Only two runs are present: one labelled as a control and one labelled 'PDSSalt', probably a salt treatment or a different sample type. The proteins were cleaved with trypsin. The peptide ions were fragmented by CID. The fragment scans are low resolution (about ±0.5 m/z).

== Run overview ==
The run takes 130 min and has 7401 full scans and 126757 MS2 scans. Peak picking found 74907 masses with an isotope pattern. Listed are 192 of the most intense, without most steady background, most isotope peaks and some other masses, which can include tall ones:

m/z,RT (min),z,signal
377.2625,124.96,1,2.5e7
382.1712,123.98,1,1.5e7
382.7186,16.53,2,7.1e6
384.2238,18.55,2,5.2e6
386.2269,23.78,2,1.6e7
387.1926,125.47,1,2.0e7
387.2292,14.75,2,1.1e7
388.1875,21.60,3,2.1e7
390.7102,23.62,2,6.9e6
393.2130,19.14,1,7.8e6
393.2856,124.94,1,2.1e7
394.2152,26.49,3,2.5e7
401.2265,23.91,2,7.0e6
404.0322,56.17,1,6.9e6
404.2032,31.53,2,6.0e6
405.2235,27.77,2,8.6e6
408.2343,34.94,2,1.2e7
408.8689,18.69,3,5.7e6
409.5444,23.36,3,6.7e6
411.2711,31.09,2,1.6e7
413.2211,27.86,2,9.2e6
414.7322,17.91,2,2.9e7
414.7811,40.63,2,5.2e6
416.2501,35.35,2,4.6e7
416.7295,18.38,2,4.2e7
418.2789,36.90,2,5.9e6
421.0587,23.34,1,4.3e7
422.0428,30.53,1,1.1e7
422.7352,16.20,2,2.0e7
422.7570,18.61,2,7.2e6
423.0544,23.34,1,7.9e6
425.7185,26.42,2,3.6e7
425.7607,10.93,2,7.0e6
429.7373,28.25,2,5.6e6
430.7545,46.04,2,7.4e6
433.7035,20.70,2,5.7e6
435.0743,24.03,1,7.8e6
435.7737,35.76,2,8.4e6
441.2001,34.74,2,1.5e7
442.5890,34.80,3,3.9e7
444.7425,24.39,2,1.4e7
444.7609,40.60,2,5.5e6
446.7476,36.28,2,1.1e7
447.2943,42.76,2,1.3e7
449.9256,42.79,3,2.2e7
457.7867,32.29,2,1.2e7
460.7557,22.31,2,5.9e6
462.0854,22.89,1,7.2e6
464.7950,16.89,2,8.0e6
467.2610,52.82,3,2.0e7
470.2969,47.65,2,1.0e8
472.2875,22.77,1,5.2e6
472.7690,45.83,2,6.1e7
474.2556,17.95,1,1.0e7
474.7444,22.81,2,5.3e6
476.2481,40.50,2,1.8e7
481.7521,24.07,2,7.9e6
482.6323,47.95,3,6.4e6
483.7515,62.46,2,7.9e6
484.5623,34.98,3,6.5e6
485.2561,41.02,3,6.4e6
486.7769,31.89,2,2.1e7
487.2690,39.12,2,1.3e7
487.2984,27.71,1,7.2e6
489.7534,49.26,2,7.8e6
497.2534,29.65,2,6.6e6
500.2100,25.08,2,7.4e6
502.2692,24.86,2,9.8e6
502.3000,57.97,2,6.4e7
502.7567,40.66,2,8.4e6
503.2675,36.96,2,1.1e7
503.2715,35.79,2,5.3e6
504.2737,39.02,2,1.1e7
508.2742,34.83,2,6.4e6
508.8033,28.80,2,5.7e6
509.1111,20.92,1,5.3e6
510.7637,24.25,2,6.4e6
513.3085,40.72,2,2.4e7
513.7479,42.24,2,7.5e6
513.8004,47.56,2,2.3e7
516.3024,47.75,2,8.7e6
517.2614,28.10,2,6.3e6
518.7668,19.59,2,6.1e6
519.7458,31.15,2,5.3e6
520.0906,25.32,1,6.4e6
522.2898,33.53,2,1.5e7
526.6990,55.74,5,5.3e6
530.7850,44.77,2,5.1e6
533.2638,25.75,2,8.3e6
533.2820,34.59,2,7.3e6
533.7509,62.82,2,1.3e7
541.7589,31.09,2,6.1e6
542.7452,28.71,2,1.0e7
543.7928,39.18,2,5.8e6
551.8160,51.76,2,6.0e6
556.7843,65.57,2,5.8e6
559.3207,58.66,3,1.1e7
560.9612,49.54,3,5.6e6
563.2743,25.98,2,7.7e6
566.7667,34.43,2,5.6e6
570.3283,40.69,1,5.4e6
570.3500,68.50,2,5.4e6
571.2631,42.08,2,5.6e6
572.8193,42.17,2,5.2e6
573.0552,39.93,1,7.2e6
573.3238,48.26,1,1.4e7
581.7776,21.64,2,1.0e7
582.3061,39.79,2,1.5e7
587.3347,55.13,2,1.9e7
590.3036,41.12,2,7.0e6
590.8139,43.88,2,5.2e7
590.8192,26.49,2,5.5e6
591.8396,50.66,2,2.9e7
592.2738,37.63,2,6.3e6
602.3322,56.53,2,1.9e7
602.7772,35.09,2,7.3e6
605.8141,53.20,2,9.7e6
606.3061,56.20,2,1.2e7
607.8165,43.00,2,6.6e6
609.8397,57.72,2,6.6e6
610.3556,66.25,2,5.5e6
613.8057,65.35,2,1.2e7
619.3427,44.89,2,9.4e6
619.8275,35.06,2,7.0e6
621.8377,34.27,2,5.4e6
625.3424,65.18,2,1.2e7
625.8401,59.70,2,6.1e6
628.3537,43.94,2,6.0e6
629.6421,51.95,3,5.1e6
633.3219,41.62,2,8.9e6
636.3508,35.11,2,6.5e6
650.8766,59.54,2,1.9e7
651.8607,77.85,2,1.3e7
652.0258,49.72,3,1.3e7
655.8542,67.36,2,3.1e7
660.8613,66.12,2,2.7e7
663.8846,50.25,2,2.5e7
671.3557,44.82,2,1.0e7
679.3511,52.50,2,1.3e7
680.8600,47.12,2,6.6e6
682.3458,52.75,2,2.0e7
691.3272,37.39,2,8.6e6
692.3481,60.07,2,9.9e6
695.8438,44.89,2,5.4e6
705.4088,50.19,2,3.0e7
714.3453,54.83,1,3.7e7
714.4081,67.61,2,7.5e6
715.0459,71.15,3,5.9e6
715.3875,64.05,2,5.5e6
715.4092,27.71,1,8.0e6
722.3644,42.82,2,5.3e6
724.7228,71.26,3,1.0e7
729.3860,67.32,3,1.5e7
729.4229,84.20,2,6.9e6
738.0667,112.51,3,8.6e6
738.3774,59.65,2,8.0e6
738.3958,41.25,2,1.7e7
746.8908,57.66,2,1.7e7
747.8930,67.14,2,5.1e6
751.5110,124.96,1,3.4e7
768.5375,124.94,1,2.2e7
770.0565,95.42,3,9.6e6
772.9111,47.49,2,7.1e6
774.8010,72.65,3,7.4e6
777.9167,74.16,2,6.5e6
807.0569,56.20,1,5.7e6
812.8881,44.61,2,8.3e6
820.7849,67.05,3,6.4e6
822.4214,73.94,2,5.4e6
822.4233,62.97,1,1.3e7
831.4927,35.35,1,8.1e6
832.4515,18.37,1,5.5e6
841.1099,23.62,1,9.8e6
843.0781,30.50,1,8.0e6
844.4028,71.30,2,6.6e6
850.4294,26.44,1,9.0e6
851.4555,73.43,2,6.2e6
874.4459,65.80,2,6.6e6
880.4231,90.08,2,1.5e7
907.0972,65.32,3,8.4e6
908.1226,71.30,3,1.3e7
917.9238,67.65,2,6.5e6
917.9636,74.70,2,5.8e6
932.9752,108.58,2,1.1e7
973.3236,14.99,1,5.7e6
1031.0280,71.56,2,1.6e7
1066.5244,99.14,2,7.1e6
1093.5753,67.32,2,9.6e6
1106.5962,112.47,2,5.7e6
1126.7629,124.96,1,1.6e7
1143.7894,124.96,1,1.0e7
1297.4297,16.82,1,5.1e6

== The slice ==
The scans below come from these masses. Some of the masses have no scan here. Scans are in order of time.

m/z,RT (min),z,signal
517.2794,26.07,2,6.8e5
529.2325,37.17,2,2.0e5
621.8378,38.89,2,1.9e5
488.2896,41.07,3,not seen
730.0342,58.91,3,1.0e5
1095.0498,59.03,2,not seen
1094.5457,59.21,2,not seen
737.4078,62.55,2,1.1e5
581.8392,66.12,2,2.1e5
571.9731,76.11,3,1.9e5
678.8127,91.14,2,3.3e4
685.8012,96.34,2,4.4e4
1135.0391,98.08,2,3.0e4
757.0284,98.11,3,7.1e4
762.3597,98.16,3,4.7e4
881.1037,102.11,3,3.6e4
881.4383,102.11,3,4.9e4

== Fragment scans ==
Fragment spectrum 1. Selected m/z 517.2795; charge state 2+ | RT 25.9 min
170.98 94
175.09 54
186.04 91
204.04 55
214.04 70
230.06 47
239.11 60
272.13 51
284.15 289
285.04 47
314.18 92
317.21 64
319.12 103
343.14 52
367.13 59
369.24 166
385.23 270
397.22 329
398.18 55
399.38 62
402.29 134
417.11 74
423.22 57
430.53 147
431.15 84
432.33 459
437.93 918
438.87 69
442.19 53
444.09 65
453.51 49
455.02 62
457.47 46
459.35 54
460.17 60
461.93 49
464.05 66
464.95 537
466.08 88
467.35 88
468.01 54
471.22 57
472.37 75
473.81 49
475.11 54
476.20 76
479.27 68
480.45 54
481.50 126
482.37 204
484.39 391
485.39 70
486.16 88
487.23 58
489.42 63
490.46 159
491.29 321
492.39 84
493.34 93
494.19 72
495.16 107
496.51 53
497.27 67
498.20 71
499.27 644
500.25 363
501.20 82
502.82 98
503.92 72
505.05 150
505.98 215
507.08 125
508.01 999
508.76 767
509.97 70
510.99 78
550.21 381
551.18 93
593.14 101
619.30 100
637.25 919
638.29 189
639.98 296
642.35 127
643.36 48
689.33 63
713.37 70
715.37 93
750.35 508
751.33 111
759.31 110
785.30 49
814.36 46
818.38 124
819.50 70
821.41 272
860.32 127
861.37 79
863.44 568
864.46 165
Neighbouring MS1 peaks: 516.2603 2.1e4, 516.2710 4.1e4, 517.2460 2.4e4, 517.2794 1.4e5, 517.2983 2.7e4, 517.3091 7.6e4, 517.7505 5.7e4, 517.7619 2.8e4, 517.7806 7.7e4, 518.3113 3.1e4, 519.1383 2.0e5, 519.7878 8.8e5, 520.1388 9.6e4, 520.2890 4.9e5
Annotated peaks: b2 = 170.98; y2-H2O = 186.04; y2 = 204.04; b3 = 284.15; y3 = 319.12; a4 = 369.24; b4 = 397.22; b4 13C = 398.18; y9 2+ = 432.33; y5-NH3 = 476.20; b5 = 484.39; b5 13C = 485.39; y5 = 493.34; parent-H2O 2+ = 508.01; y6 = 550.21; y6 13C = 551.18; y7 = 637.25; y7 13C = 638.29; b8 = 715.37; y8 = 750.35; y8 13C = 751.33; y9 = 863.44; y9 13C = 864.46
Match: AVLISGSSN[Deamidated]GK (firm)

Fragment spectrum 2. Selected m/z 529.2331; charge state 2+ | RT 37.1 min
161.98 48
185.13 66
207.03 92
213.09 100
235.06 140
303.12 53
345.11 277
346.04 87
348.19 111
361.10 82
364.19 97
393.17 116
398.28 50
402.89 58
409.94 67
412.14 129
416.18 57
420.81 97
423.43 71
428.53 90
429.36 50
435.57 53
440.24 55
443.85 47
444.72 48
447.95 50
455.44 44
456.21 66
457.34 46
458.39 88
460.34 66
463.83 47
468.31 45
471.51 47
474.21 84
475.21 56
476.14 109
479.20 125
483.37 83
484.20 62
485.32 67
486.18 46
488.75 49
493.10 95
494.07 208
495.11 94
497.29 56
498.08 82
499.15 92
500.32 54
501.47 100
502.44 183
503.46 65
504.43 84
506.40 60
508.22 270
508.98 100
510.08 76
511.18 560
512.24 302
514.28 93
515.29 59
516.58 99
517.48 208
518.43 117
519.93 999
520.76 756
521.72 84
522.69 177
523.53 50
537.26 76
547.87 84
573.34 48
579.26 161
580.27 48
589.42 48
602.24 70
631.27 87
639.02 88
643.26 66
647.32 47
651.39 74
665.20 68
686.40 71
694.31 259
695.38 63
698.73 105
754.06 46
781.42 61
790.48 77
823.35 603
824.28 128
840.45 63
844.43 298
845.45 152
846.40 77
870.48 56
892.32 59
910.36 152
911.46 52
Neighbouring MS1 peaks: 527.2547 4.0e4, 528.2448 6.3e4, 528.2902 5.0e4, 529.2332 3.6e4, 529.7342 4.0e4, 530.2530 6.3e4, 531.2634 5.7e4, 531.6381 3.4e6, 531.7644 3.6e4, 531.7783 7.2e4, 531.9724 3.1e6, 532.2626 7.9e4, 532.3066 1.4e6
Annotated peaks: a2 = 207.03; b2 = 235.06; b3 = 364.19; y3 = 393.17; y7 2+ = 412.14; b4 = 479.20; y4 = 508.22; parent-H2O 2+ = 519.93; y5 = 579.26; y5 13C = 580.27; b6 = 665.20; y6 = 694.31; y6 13C = 695.38; y7 = 823.35; y7 13C = 824.28; y8-H2O = 892.32; y8 = 910.36; y8 13C = 911.46
Match: FSEDADFAR (firm)

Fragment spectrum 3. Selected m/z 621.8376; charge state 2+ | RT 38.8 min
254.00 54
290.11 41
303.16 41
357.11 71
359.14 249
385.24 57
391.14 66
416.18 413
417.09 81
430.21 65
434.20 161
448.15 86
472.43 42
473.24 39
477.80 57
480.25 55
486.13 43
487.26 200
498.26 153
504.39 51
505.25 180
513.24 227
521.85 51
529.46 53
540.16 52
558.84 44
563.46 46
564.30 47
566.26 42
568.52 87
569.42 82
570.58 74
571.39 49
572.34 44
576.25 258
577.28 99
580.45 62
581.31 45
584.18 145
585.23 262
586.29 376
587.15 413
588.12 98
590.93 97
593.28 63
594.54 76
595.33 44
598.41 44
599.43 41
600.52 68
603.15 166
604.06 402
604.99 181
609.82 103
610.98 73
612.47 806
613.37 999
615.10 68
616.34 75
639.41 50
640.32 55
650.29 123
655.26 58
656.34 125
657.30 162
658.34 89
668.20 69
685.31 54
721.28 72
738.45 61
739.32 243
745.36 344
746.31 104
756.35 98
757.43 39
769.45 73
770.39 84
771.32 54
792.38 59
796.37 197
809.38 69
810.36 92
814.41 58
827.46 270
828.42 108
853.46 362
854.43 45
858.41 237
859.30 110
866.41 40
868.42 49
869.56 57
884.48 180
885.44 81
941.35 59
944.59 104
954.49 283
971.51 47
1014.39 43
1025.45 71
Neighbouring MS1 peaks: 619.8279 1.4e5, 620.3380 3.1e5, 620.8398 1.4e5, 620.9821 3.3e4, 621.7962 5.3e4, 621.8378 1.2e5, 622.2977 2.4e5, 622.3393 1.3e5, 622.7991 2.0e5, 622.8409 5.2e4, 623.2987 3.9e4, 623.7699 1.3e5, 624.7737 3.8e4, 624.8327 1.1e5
Annotated peaks: y3 = 359.14; b4 = 385.24; y4 = 416.18; y4 13C = 417.09; b5-H2O = 480.25; y5 = 487.26; b5 = 498.26; parent-H2O 2+ = 612.47; y6 = 616.34; b7-H2O = 738.45; y7 = 745.36; y7 13C = 746.31; b7 = 756.35; b7 13C = 757.43; b8-H2O = 809.38; b8 = 827.46; b8 13C = 828.42; y8 = 858.41; y8 13C = 859.30; b9-H2O = 866.41; b9 = 884.48; b9 13C = 885.44; y9-NH3 = 954.49; y9 = 971.51
Match: VTALIEEAGPSR (firm)

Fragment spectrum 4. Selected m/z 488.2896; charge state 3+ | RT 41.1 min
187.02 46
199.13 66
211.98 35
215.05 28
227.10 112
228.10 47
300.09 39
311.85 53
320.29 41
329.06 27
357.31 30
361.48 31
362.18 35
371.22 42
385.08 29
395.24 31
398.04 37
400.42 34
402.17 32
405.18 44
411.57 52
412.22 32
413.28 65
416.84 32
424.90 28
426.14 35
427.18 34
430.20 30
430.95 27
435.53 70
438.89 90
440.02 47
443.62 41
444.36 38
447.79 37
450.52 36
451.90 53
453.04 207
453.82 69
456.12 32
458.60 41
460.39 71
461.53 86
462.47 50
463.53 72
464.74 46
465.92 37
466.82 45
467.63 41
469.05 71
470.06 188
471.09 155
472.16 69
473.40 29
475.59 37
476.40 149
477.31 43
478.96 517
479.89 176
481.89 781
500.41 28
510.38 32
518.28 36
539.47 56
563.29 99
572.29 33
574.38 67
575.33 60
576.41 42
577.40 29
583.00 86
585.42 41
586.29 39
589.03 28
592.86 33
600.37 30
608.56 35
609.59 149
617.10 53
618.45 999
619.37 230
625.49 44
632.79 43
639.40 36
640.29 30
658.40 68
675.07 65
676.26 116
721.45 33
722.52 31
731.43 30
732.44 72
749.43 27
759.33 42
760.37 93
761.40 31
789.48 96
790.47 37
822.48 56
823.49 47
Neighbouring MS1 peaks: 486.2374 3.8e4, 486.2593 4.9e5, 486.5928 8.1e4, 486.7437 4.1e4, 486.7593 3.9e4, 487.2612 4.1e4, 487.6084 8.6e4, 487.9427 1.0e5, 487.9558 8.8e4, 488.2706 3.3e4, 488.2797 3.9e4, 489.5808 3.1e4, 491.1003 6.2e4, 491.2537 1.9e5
Annotated peaks: no assignments
Match: not identified

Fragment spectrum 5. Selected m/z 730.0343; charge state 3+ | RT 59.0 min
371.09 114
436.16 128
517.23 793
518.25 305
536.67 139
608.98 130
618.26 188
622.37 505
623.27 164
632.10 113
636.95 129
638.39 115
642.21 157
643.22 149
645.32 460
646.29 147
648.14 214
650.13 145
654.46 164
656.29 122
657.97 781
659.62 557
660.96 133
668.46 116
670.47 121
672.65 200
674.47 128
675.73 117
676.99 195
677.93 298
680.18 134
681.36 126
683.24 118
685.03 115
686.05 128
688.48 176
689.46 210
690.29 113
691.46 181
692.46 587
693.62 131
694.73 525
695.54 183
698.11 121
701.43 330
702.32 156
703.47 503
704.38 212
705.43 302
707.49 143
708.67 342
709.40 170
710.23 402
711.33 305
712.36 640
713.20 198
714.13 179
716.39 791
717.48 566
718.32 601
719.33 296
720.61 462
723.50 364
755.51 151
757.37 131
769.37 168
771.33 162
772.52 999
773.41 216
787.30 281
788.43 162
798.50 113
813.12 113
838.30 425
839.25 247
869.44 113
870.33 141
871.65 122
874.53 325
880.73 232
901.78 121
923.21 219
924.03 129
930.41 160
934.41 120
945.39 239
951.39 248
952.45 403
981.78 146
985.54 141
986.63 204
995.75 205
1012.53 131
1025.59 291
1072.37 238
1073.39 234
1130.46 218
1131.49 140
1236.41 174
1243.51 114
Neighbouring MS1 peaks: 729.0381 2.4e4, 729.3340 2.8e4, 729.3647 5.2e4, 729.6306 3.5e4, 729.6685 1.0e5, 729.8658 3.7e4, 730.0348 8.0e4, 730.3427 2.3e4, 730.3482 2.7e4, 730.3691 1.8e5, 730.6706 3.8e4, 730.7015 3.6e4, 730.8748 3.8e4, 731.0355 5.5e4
Annotated peaks: y5 = 517.23; y5 13C = 518.25; b14 2+ = 622.37; y6 = 645.32; y6 13C = 646.29; b15 2+ = 657.97; b9 = 670.47; b16-H2O 2+ = 692.46; b16 2+ = 701.43; y14 2+ = 710.23; y7 = 716.39; b10 = 769.37; b18 2+ = 772.52; y8 = 787.30; y8 13C = 788.43; y9 = 874.53; y10 = 945.39; y21 2+ = 952.45; y22 2+ = 995.75; b13 = 1130.46; b13 13C = 1131.49; b14 = 1243.51
Match: VVSAAGGGAVMDDIASAAQPTTAK (firm)

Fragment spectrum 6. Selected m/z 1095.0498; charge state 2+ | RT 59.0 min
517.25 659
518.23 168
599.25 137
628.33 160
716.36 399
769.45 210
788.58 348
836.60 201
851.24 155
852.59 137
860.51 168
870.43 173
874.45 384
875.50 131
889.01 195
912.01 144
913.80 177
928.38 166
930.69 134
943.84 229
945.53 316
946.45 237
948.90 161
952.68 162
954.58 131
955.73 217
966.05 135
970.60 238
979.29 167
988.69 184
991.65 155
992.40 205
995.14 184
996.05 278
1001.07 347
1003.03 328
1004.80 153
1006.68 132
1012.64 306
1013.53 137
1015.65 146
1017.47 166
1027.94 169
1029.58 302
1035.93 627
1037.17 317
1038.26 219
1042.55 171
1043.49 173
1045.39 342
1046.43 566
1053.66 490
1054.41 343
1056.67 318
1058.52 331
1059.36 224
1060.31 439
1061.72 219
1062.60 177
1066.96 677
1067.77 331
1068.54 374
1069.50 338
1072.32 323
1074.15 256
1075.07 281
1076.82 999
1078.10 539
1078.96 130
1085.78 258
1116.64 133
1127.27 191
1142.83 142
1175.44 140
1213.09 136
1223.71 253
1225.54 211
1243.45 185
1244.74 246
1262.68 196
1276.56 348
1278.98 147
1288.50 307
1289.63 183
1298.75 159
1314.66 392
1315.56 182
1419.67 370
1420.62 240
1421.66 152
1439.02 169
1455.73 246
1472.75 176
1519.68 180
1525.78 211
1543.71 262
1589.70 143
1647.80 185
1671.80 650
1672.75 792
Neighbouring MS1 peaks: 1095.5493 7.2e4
Annotated peaks: y5 = 517.25; y5 13C = 518.23; b8 = 599.25; y6-NH3 = 628.33; y7 = 716.36; b10 = 769.45; y18 2+ = 852.59; y9 = 874.45; y9 13C = 875.50; y10 = 945.53; y10 13C = 946.45; y11 = 1058.52; y11 13C = 1059.36; parent-H2O 2+ = 1085.78; b14-H2O = 1225.54; y13 = 1288.50; y13 13C = 1289.63; b15 = 1314.66; b15 13C = 1315.56; y14 = 1419.67; y14 13C = 1420.62; b17 = 1472.75; b18-H2O = 1525.78; b18 = 1543.71; y16 = 1589.70; b19 = 1671.80; b19 13C = 1672.75
Match: VVSAAGGGAVMDDIASAAQPTTAK picked at isotope +1 (firm)

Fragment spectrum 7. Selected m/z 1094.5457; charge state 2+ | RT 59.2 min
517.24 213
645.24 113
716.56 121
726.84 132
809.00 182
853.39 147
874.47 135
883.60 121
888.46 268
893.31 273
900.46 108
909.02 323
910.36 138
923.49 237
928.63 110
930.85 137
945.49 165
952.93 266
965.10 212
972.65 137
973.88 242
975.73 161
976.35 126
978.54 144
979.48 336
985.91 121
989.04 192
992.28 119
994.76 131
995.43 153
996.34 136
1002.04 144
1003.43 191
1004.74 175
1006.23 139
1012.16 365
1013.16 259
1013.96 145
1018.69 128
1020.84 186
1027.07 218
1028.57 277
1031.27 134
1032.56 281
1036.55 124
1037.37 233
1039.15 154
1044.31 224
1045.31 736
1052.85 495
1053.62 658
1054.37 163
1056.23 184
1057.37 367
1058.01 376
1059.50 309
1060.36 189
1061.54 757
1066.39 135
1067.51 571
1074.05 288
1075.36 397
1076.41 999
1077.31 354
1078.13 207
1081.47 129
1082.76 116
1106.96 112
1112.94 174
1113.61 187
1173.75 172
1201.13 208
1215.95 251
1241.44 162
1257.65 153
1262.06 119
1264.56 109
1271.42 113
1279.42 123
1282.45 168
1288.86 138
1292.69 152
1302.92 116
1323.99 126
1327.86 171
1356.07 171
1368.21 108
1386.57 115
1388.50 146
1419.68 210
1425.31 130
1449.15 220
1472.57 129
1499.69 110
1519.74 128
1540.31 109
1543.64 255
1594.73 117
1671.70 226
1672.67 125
Same neutral mass as scan 5, in a different charge state and at about the same time. Recurring here: scan 5's y5, y6, y7, y9 and y10.
Annotated peaks: y5 = 517.24; y6 = 645.24; y7 = 716.56; y9 = 874.47; b11 = 900.46; y10 = 945.49; y23 2+ = 1045.31; y12 = 1173.75; y14 = 1419.68; b17 = 1472.57; b18 = 1543.64; b19 = 1671.70; b19 13C = 1672.67
Match: VVSAAGGGAVMDDIASAAQPTTAK (good)

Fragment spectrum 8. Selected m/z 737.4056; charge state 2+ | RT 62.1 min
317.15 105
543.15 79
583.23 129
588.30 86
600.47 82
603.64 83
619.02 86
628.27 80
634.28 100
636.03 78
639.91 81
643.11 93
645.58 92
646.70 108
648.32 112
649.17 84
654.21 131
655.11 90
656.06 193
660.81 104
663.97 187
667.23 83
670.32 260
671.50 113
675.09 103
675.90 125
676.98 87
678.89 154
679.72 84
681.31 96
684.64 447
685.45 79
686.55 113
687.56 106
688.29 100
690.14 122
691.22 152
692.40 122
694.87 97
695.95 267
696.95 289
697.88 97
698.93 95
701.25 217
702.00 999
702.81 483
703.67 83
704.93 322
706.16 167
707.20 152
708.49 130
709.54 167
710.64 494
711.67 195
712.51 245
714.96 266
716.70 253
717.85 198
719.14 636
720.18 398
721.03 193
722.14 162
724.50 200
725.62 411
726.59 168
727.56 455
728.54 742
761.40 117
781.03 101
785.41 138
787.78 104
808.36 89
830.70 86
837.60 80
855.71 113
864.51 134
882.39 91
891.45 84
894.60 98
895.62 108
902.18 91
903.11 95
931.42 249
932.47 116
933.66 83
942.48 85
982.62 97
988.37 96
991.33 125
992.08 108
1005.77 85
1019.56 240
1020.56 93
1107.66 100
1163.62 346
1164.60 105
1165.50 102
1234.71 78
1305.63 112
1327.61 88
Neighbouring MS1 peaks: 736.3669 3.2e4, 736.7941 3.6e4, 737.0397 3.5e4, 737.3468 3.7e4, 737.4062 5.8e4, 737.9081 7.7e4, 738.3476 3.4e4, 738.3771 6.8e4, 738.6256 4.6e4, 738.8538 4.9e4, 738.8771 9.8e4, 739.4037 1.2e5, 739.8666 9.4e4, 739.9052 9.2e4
Annotated peaks: y3 = 317.15; y5 = 543.15; y14 2+ = 702.00; parent-H2O 2+ = 728.54; y7 or b9-H2O = 785.41; b10 = 931.42; y9 = 1019.56; y9 13C = 1020.56; y11 = 1163.62; y11 13C = 1164.60; y12 = 1234.71; y13 = 1305.63; b14 = 1327.61
Match: APAAGSSFNQLLGIK (firm)

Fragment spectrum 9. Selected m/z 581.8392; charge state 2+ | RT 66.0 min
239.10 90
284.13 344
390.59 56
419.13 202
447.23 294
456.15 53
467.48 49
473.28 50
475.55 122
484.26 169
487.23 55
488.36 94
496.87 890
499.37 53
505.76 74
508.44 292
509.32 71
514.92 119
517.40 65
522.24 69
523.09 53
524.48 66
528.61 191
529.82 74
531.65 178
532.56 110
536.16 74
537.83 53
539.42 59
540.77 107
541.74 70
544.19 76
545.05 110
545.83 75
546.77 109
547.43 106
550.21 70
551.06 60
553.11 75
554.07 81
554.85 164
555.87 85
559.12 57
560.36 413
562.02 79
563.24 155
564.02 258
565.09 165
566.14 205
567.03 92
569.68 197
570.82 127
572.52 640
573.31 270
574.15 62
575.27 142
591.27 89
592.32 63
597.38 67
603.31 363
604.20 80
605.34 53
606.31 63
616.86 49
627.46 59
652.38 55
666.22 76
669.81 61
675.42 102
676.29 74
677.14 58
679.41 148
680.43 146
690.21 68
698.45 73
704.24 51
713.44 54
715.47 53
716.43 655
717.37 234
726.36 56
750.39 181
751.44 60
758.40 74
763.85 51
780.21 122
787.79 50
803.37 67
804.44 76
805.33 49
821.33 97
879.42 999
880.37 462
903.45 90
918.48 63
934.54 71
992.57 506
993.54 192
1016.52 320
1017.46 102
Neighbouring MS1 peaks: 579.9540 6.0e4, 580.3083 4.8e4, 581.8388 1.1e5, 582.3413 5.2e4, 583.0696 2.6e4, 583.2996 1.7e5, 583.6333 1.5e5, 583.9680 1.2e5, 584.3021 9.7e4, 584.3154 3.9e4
Annotated peaks: b3 = 284.13; b4 = 447.23; y4 = 488.36; y8 2+ = 496.87; b5 = 560.36; parent-H2O 2+ = 572.52; y5 = 603.31; y5 13C = 604.20; b6 = 675.42; y6-H2O = 698.45; y6 = 716.43; y6 13C = 717.37; b7 = 804.44; b7 13C = 805.33; y7 = 879.42; y7 13C = 880.37; b8 = 903.45; y8 = 992.57; y8 13C = 993.54; b9 = 1016.52; b9 13C = 1017.46
Match: GILYIDEVIK (firm)

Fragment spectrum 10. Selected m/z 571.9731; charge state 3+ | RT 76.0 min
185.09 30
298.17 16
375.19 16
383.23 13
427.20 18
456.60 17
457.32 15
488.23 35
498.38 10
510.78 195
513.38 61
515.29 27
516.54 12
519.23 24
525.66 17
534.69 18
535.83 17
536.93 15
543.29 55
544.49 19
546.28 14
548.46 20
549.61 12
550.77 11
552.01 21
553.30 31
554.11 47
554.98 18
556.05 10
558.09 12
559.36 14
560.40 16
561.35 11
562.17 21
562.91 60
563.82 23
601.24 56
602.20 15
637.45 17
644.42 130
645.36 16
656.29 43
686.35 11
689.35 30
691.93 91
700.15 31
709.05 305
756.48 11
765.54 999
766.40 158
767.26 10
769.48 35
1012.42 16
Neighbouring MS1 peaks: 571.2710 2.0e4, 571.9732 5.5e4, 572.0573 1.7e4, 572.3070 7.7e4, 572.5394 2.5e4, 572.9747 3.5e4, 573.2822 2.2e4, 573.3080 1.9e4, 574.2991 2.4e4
Annotated peaks: b2 = 185.09; y13 3+ = 510.78; y9 2+ = 513.38; y5 = 515.29; y11 2+ = 644.42; b6 = 689.35; b12 2+ = 691.93; y12 2+ = 709.05; y13 2+ or y7 = 765.54
Match: ALLEMMIFHLPSPSK (firm)

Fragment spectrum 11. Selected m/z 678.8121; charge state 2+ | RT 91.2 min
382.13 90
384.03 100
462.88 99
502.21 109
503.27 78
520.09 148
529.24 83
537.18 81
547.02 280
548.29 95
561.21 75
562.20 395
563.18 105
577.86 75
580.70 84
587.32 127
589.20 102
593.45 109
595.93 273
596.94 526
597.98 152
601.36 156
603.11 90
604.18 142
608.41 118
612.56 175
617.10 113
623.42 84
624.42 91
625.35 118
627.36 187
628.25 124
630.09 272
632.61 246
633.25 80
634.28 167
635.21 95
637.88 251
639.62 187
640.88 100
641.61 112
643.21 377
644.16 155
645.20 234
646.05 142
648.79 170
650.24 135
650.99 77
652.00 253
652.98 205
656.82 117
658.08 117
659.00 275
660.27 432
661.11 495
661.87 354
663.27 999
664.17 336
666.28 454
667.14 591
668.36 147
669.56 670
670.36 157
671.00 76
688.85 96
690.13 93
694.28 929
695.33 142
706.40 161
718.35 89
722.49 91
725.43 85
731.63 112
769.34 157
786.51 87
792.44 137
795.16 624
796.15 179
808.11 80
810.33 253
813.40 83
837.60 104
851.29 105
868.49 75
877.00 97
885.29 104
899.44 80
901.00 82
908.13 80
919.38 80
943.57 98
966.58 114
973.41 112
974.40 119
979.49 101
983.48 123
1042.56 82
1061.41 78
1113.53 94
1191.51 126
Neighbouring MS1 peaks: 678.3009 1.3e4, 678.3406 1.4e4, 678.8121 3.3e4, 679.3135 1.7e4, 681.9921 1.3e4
Annotated peaks: y3 = 384.03; b5 = 562.20; b5 13C = 563.18; b6 = 663.27; b6 13C = 664.17; parent-H2O 2+ = 669.56; y5 = 694.28; y5 13C = 695.33; y6 = 795.16; y6 13C = 796.15; b7 = 810.33; b8 = 973.41; b10 = 1191.51
Match: VYEVATFYSMF (firm)

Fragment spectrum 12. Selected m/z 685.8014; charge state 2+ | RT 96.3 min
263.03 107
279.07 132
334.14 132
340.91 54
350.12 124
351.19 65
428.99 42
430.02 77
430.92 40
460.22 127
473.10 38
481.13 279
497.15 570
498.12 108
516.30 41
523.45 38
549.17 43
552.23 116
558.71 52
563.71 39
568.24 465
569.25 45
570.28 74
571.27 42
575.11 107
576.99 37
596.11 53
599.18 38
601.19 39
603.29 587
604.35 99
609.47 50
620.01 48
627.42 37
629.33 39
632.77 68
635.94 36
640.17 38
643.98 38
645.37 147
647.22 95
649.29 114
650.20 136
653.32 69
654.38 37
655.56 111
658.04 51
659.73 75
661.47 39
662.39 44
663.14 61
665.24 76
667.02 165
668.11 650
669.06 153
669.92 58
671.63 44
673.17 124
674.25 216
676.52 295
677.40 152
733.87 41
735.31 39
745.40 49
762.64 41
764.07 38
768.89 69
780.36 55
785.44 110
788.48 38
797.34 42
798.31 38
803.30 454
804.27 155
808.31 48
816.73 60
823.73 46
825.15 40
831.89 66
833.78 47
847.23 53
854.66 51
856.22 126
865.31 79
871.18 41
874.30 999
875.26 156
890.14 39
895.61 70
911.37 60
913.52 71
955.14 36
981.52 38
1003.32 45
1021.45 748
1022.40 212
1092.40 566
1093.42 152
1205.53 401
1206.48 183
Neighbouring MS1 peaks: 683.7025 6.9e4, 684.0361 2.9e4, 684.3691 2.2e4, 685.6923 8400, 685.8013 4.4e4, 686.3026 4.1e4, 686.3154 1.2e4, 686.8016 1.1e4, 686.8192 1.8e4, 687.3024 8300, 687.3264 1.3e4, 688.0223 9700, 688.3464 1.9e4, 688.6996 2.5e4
Annotated peaks: y2 = 279.07; y3 = 350.12; b4 = 460.22; y4 = 497.15; y4 13C = 498.12; y5 = 568.24; y5 13C = 569.25; b5 = 575.11; b7 = 803.30; b7 13C = 804.27; b8-H2O = 856.22; b8 = 874.30; b8 13C = 875.26; y8 = 911.37; b9-H2O = 1003.32; b9 = 1021.45; b9 13C = 1022.40; b10 = 1092.40; b10 13C = 1093.42; b11 = 1205.53; b11 13C = 1206.48
Match: ADC[Carbamidomethyl]LDDLAFAIM[Oxidation] (firm)

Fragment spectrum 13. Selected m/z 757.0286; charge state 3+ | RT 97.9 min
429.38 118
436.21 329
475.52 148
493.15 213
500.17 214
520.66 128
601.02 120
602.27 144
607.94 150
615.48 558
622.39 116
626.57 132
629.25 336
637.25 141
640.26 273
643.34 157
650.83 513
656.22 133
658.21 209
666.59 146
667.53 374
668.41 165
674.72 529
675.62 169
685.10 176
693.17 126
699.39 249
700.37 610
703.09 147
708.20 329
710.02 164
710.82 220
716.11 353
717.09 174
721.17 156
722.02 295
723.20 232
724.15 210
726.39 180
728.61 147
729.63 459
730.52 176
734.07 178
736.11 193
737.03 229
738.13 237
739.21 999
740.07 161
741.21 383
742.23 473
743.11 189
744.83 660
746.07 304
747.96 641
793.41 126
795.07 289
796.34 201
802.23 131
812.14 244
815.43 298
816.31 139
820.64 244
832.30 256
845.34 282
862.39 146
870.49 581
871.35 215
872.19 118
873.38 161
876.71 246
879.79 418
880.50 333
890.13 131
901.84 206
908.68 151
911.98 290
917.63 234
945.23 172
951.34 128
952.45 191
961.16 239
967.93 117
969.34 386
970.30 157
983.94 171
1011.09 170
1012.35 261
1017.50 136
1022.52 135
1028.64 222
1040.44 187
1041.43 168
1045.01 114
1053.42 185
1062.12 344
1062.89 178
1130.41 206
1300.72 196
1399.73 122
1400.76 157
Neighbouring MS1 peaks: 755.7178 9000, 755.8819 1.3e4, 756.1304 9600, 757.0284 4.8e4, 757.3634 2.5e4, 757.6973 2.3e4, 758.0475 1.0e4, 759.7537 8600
Annotated peaks: y4 = 436.21; y5 = 493.15; b5 = 500.17; y10 2+ = 520.66; b11 2+ = 615.48; b6 = 629.25; y6 = 640.26; b12 2+ = 650.83; b13 2+ = 700.37; y7 = 741.21; b7 = 742.23; b7 13C = 743.11; b15 2+ = 815.43; y8 = 870.49; y8 13C = 871.35; b8 = 873.38; b16-H2O 2+ = 879.79; b17 2+ = 917.63; b18 2+ = 961.16; y9 = 969.34; y9 13C = 970.30; y10 = 1040.44; b20 2+ = 1062.12; b10 = 1130.41; b13 = 1399.73
Match: IDEAAEIMQEVAVETFGSMAK (firm)

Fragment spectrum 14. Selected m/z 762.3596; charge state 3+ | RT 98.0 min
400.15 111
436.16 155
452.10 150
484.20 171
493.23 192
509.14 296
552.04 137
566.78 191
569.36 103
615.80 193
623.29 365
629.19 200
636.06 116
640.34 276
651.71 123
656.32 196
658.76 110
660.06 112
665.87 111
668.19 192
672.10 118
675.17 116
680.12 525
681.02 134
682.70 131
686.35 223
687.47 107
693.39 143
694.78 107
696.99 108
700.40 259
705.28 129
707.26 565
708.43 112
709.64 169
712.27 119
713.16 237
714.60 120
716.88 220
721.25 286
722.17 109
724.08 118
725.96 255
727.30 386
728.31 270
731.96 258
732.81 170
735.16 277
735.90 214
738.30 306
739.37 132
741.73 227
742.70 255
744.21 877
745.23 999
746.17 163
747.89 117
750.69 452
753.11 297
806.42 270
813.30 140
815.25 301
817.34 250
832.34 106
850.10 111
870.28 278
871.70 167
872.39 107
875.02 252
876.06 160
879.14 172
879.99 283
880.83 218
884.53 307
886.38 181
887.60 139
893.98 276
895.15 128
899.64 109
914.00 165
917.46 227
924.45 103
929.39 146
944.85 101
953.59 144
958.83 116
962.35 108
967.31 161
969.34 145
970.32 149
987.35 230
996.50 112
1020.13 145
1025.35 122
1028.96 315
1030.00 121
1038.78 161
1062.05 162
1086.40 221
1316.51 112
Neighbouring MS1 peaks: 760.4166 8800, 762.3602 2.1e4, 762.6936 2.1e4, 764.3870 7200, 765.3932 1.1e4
Against scan 13, the neutral mass is about 15.99 Da heavier. Shared peaks include scan 13's b6, y4, y5, y6 and y8. Shifted by that mass, divided by the ion's charge: scan 13's b11 2+ to 623.29.
Annotated peaks: y4 = 436.16; y5 = 493.23; b11 2+ = 623.29; b6 = 629.19; y6 = 640.34; y8 = 870.28; y9 or b18 2+ = 969.34; y19 2+ = 1028.96; b12 = 1316.51
Match: IDEAAEIM[Oxidation]QEVAVETFGSMAK (good)

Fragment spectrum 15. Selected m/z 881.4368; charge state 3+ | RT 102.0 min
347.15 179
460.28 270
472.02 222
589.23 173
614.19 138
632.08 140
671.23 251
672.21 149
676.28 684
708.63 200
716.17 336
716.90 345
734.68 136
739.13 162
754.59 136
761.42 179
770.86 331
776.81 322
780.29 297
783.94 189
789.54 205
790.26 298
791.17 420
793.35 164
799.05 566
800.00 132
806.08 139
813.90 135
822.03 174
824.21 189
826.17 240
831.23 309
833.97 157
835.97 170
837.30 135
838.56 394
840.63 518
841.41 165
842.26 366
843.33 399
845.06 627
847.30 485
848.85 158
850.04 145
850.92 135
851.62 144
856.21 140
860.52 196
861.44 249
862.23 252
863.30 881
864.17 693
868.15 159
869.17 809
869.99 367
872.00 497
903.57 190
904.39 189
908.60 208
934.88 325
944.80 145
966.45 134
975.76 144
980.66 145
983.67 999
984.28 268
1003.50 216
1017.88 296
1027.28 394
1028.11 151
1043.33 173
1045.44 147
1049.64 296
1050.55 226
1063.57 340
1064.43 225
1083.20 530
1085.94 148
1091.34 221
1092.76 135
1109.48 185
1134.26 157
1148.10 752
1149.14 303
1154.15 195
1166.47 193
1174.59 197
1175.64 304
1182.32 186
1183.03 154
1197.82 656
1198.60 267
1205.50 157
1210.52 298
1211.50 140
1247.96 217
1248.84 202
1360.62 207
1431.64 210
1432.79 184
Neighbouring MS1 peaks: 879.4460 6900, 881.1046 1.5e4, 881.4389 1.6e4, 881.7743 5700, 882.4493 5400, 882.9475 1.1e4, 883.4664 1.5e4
Annotated peaks: y3 = 347.15; y4 = 460.28; y5 = 589.23; b6 = 671.23; y6 = 676.28; b13 2+ = 716.17; y13 2+ = 734.68; y7 = 789.54; y14 2+ = 791.17; y8 = 903.57; b17 2+ = 983.67; b18 2+ = 1027.28; b9-H2O = 1043.33; y9-H2O = 1045.44; y9 = 1063.57; y9 13C = 1064.43; b19 2+ = 1091.34; b20 2+ = 1148.10; b10 = 1174.59; b21 2+ = 1197.82; y10 = 1210.52; y10 13C = 1211.50; b22 2+ = 1247.96; b12 = 1360.62; b13 = 1431.64; b13 13C = 1432.79
Match: MLNLAQQDFLGEAFC[Carbamidomethyl]NLSEIVTK picked at isotope +1 (firm)

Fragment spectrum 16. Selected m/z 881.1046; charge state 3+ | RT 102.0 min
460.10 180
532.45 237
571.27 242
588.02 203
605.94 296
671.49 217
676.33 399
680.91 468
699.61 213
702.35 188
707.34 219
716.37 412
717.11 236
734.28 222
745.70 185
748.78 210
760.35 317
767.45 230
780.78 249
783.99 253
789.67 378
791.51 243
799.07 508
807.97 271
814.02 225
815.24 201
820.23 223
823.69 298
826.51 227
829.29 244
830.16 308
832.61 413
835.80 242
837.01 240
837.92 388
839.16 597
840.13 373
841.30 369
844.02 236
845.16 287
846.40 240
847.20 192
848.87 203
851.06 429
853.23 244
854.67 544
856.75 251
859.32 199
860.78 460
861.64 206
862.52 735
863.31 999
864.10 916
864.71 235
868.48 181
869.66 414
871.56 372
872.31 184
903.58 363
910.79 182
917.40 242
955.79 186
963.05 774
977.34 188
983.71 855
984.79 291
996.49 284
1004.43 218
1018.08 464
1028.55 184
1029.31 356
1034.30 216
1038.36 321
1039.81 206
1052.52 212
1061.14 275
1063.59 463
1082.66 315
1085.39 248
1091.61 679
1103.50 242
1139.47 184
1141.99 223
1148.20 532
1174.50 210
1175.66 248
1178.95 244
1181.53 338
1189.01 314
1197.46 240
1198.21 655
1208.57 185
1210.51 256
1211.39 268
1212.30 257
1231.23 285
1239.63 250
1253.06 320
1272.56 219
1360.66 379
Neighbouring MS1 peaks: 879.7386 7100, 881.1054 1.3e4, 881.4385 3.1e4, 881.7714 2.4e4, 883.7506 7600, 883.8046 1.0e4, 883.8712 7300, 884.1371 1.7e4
Annotated peaks: y9 2+ = 532.45; b6 = 671.49; y6 = 676.33; b12 2+ = 680.91; b13 2+ = 716.37; y13 2+ = 734.28; y7 = 789.67; y15 2+ = 864.71; y8 = 903.58; b17 2+ = 983.71; b18-H2O 2+ = 1018.08; y9 = 1063.59; b19-H2O 2+ = 1082.66; b19 2+ = 1091.61; y20 2+ = 1141.99; b20 2+ = 1148.20; b10 = 1174.50; y10 = 1210.51; b12 = 1360.66
Match: MLNLAQQDFLGEAFC[Carbamidomethyl]NLSEIVTK (good)

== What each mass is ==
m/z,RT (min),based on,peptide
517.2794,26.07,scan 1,AVLISGSSN[Deamidated]GK
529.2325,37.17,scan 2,FSEDADFAR
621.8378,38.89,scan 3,VTALIEEAGPSR
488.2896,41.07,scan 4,unknown
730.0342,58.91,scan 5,VVSAAGGGAVMDDIASAAQPTTAK
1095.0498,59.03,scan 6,VVSAAGGGAVMDDIASAAQPTTAK picked at isotope +1
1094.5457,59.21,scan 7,VVSAAGGGAVMDDIASAAQPTTAK
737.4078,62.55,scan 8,APAAGSSFNQLLGIK
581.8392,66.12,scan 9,GILYIDEVIK
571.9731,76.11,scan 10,ALLEMMIFHLPSPSK
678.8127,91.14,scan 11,VYEVATFYSMF
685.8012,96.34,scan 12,ADC[Carbamidomethyl]LDDLAFAIM[Oxidation]
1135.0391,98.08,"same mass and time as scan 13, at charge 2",IDEAAEIMQEVAVETFGSMAK
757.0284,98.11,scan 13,IDEAAEIMQEVAVETFGSMAK
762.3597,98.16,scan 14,IDEAAEIM[Oxidation]QEVAVETFGSMAK
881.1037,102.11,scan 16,MLNLAQQDFLGEAFC[Carbamidomethyl]NLSEIVTK
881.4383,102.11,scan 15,MLNLAQQDFLGEAFC[Carbamidomethyl]NLSEIVTK picked at isotope +1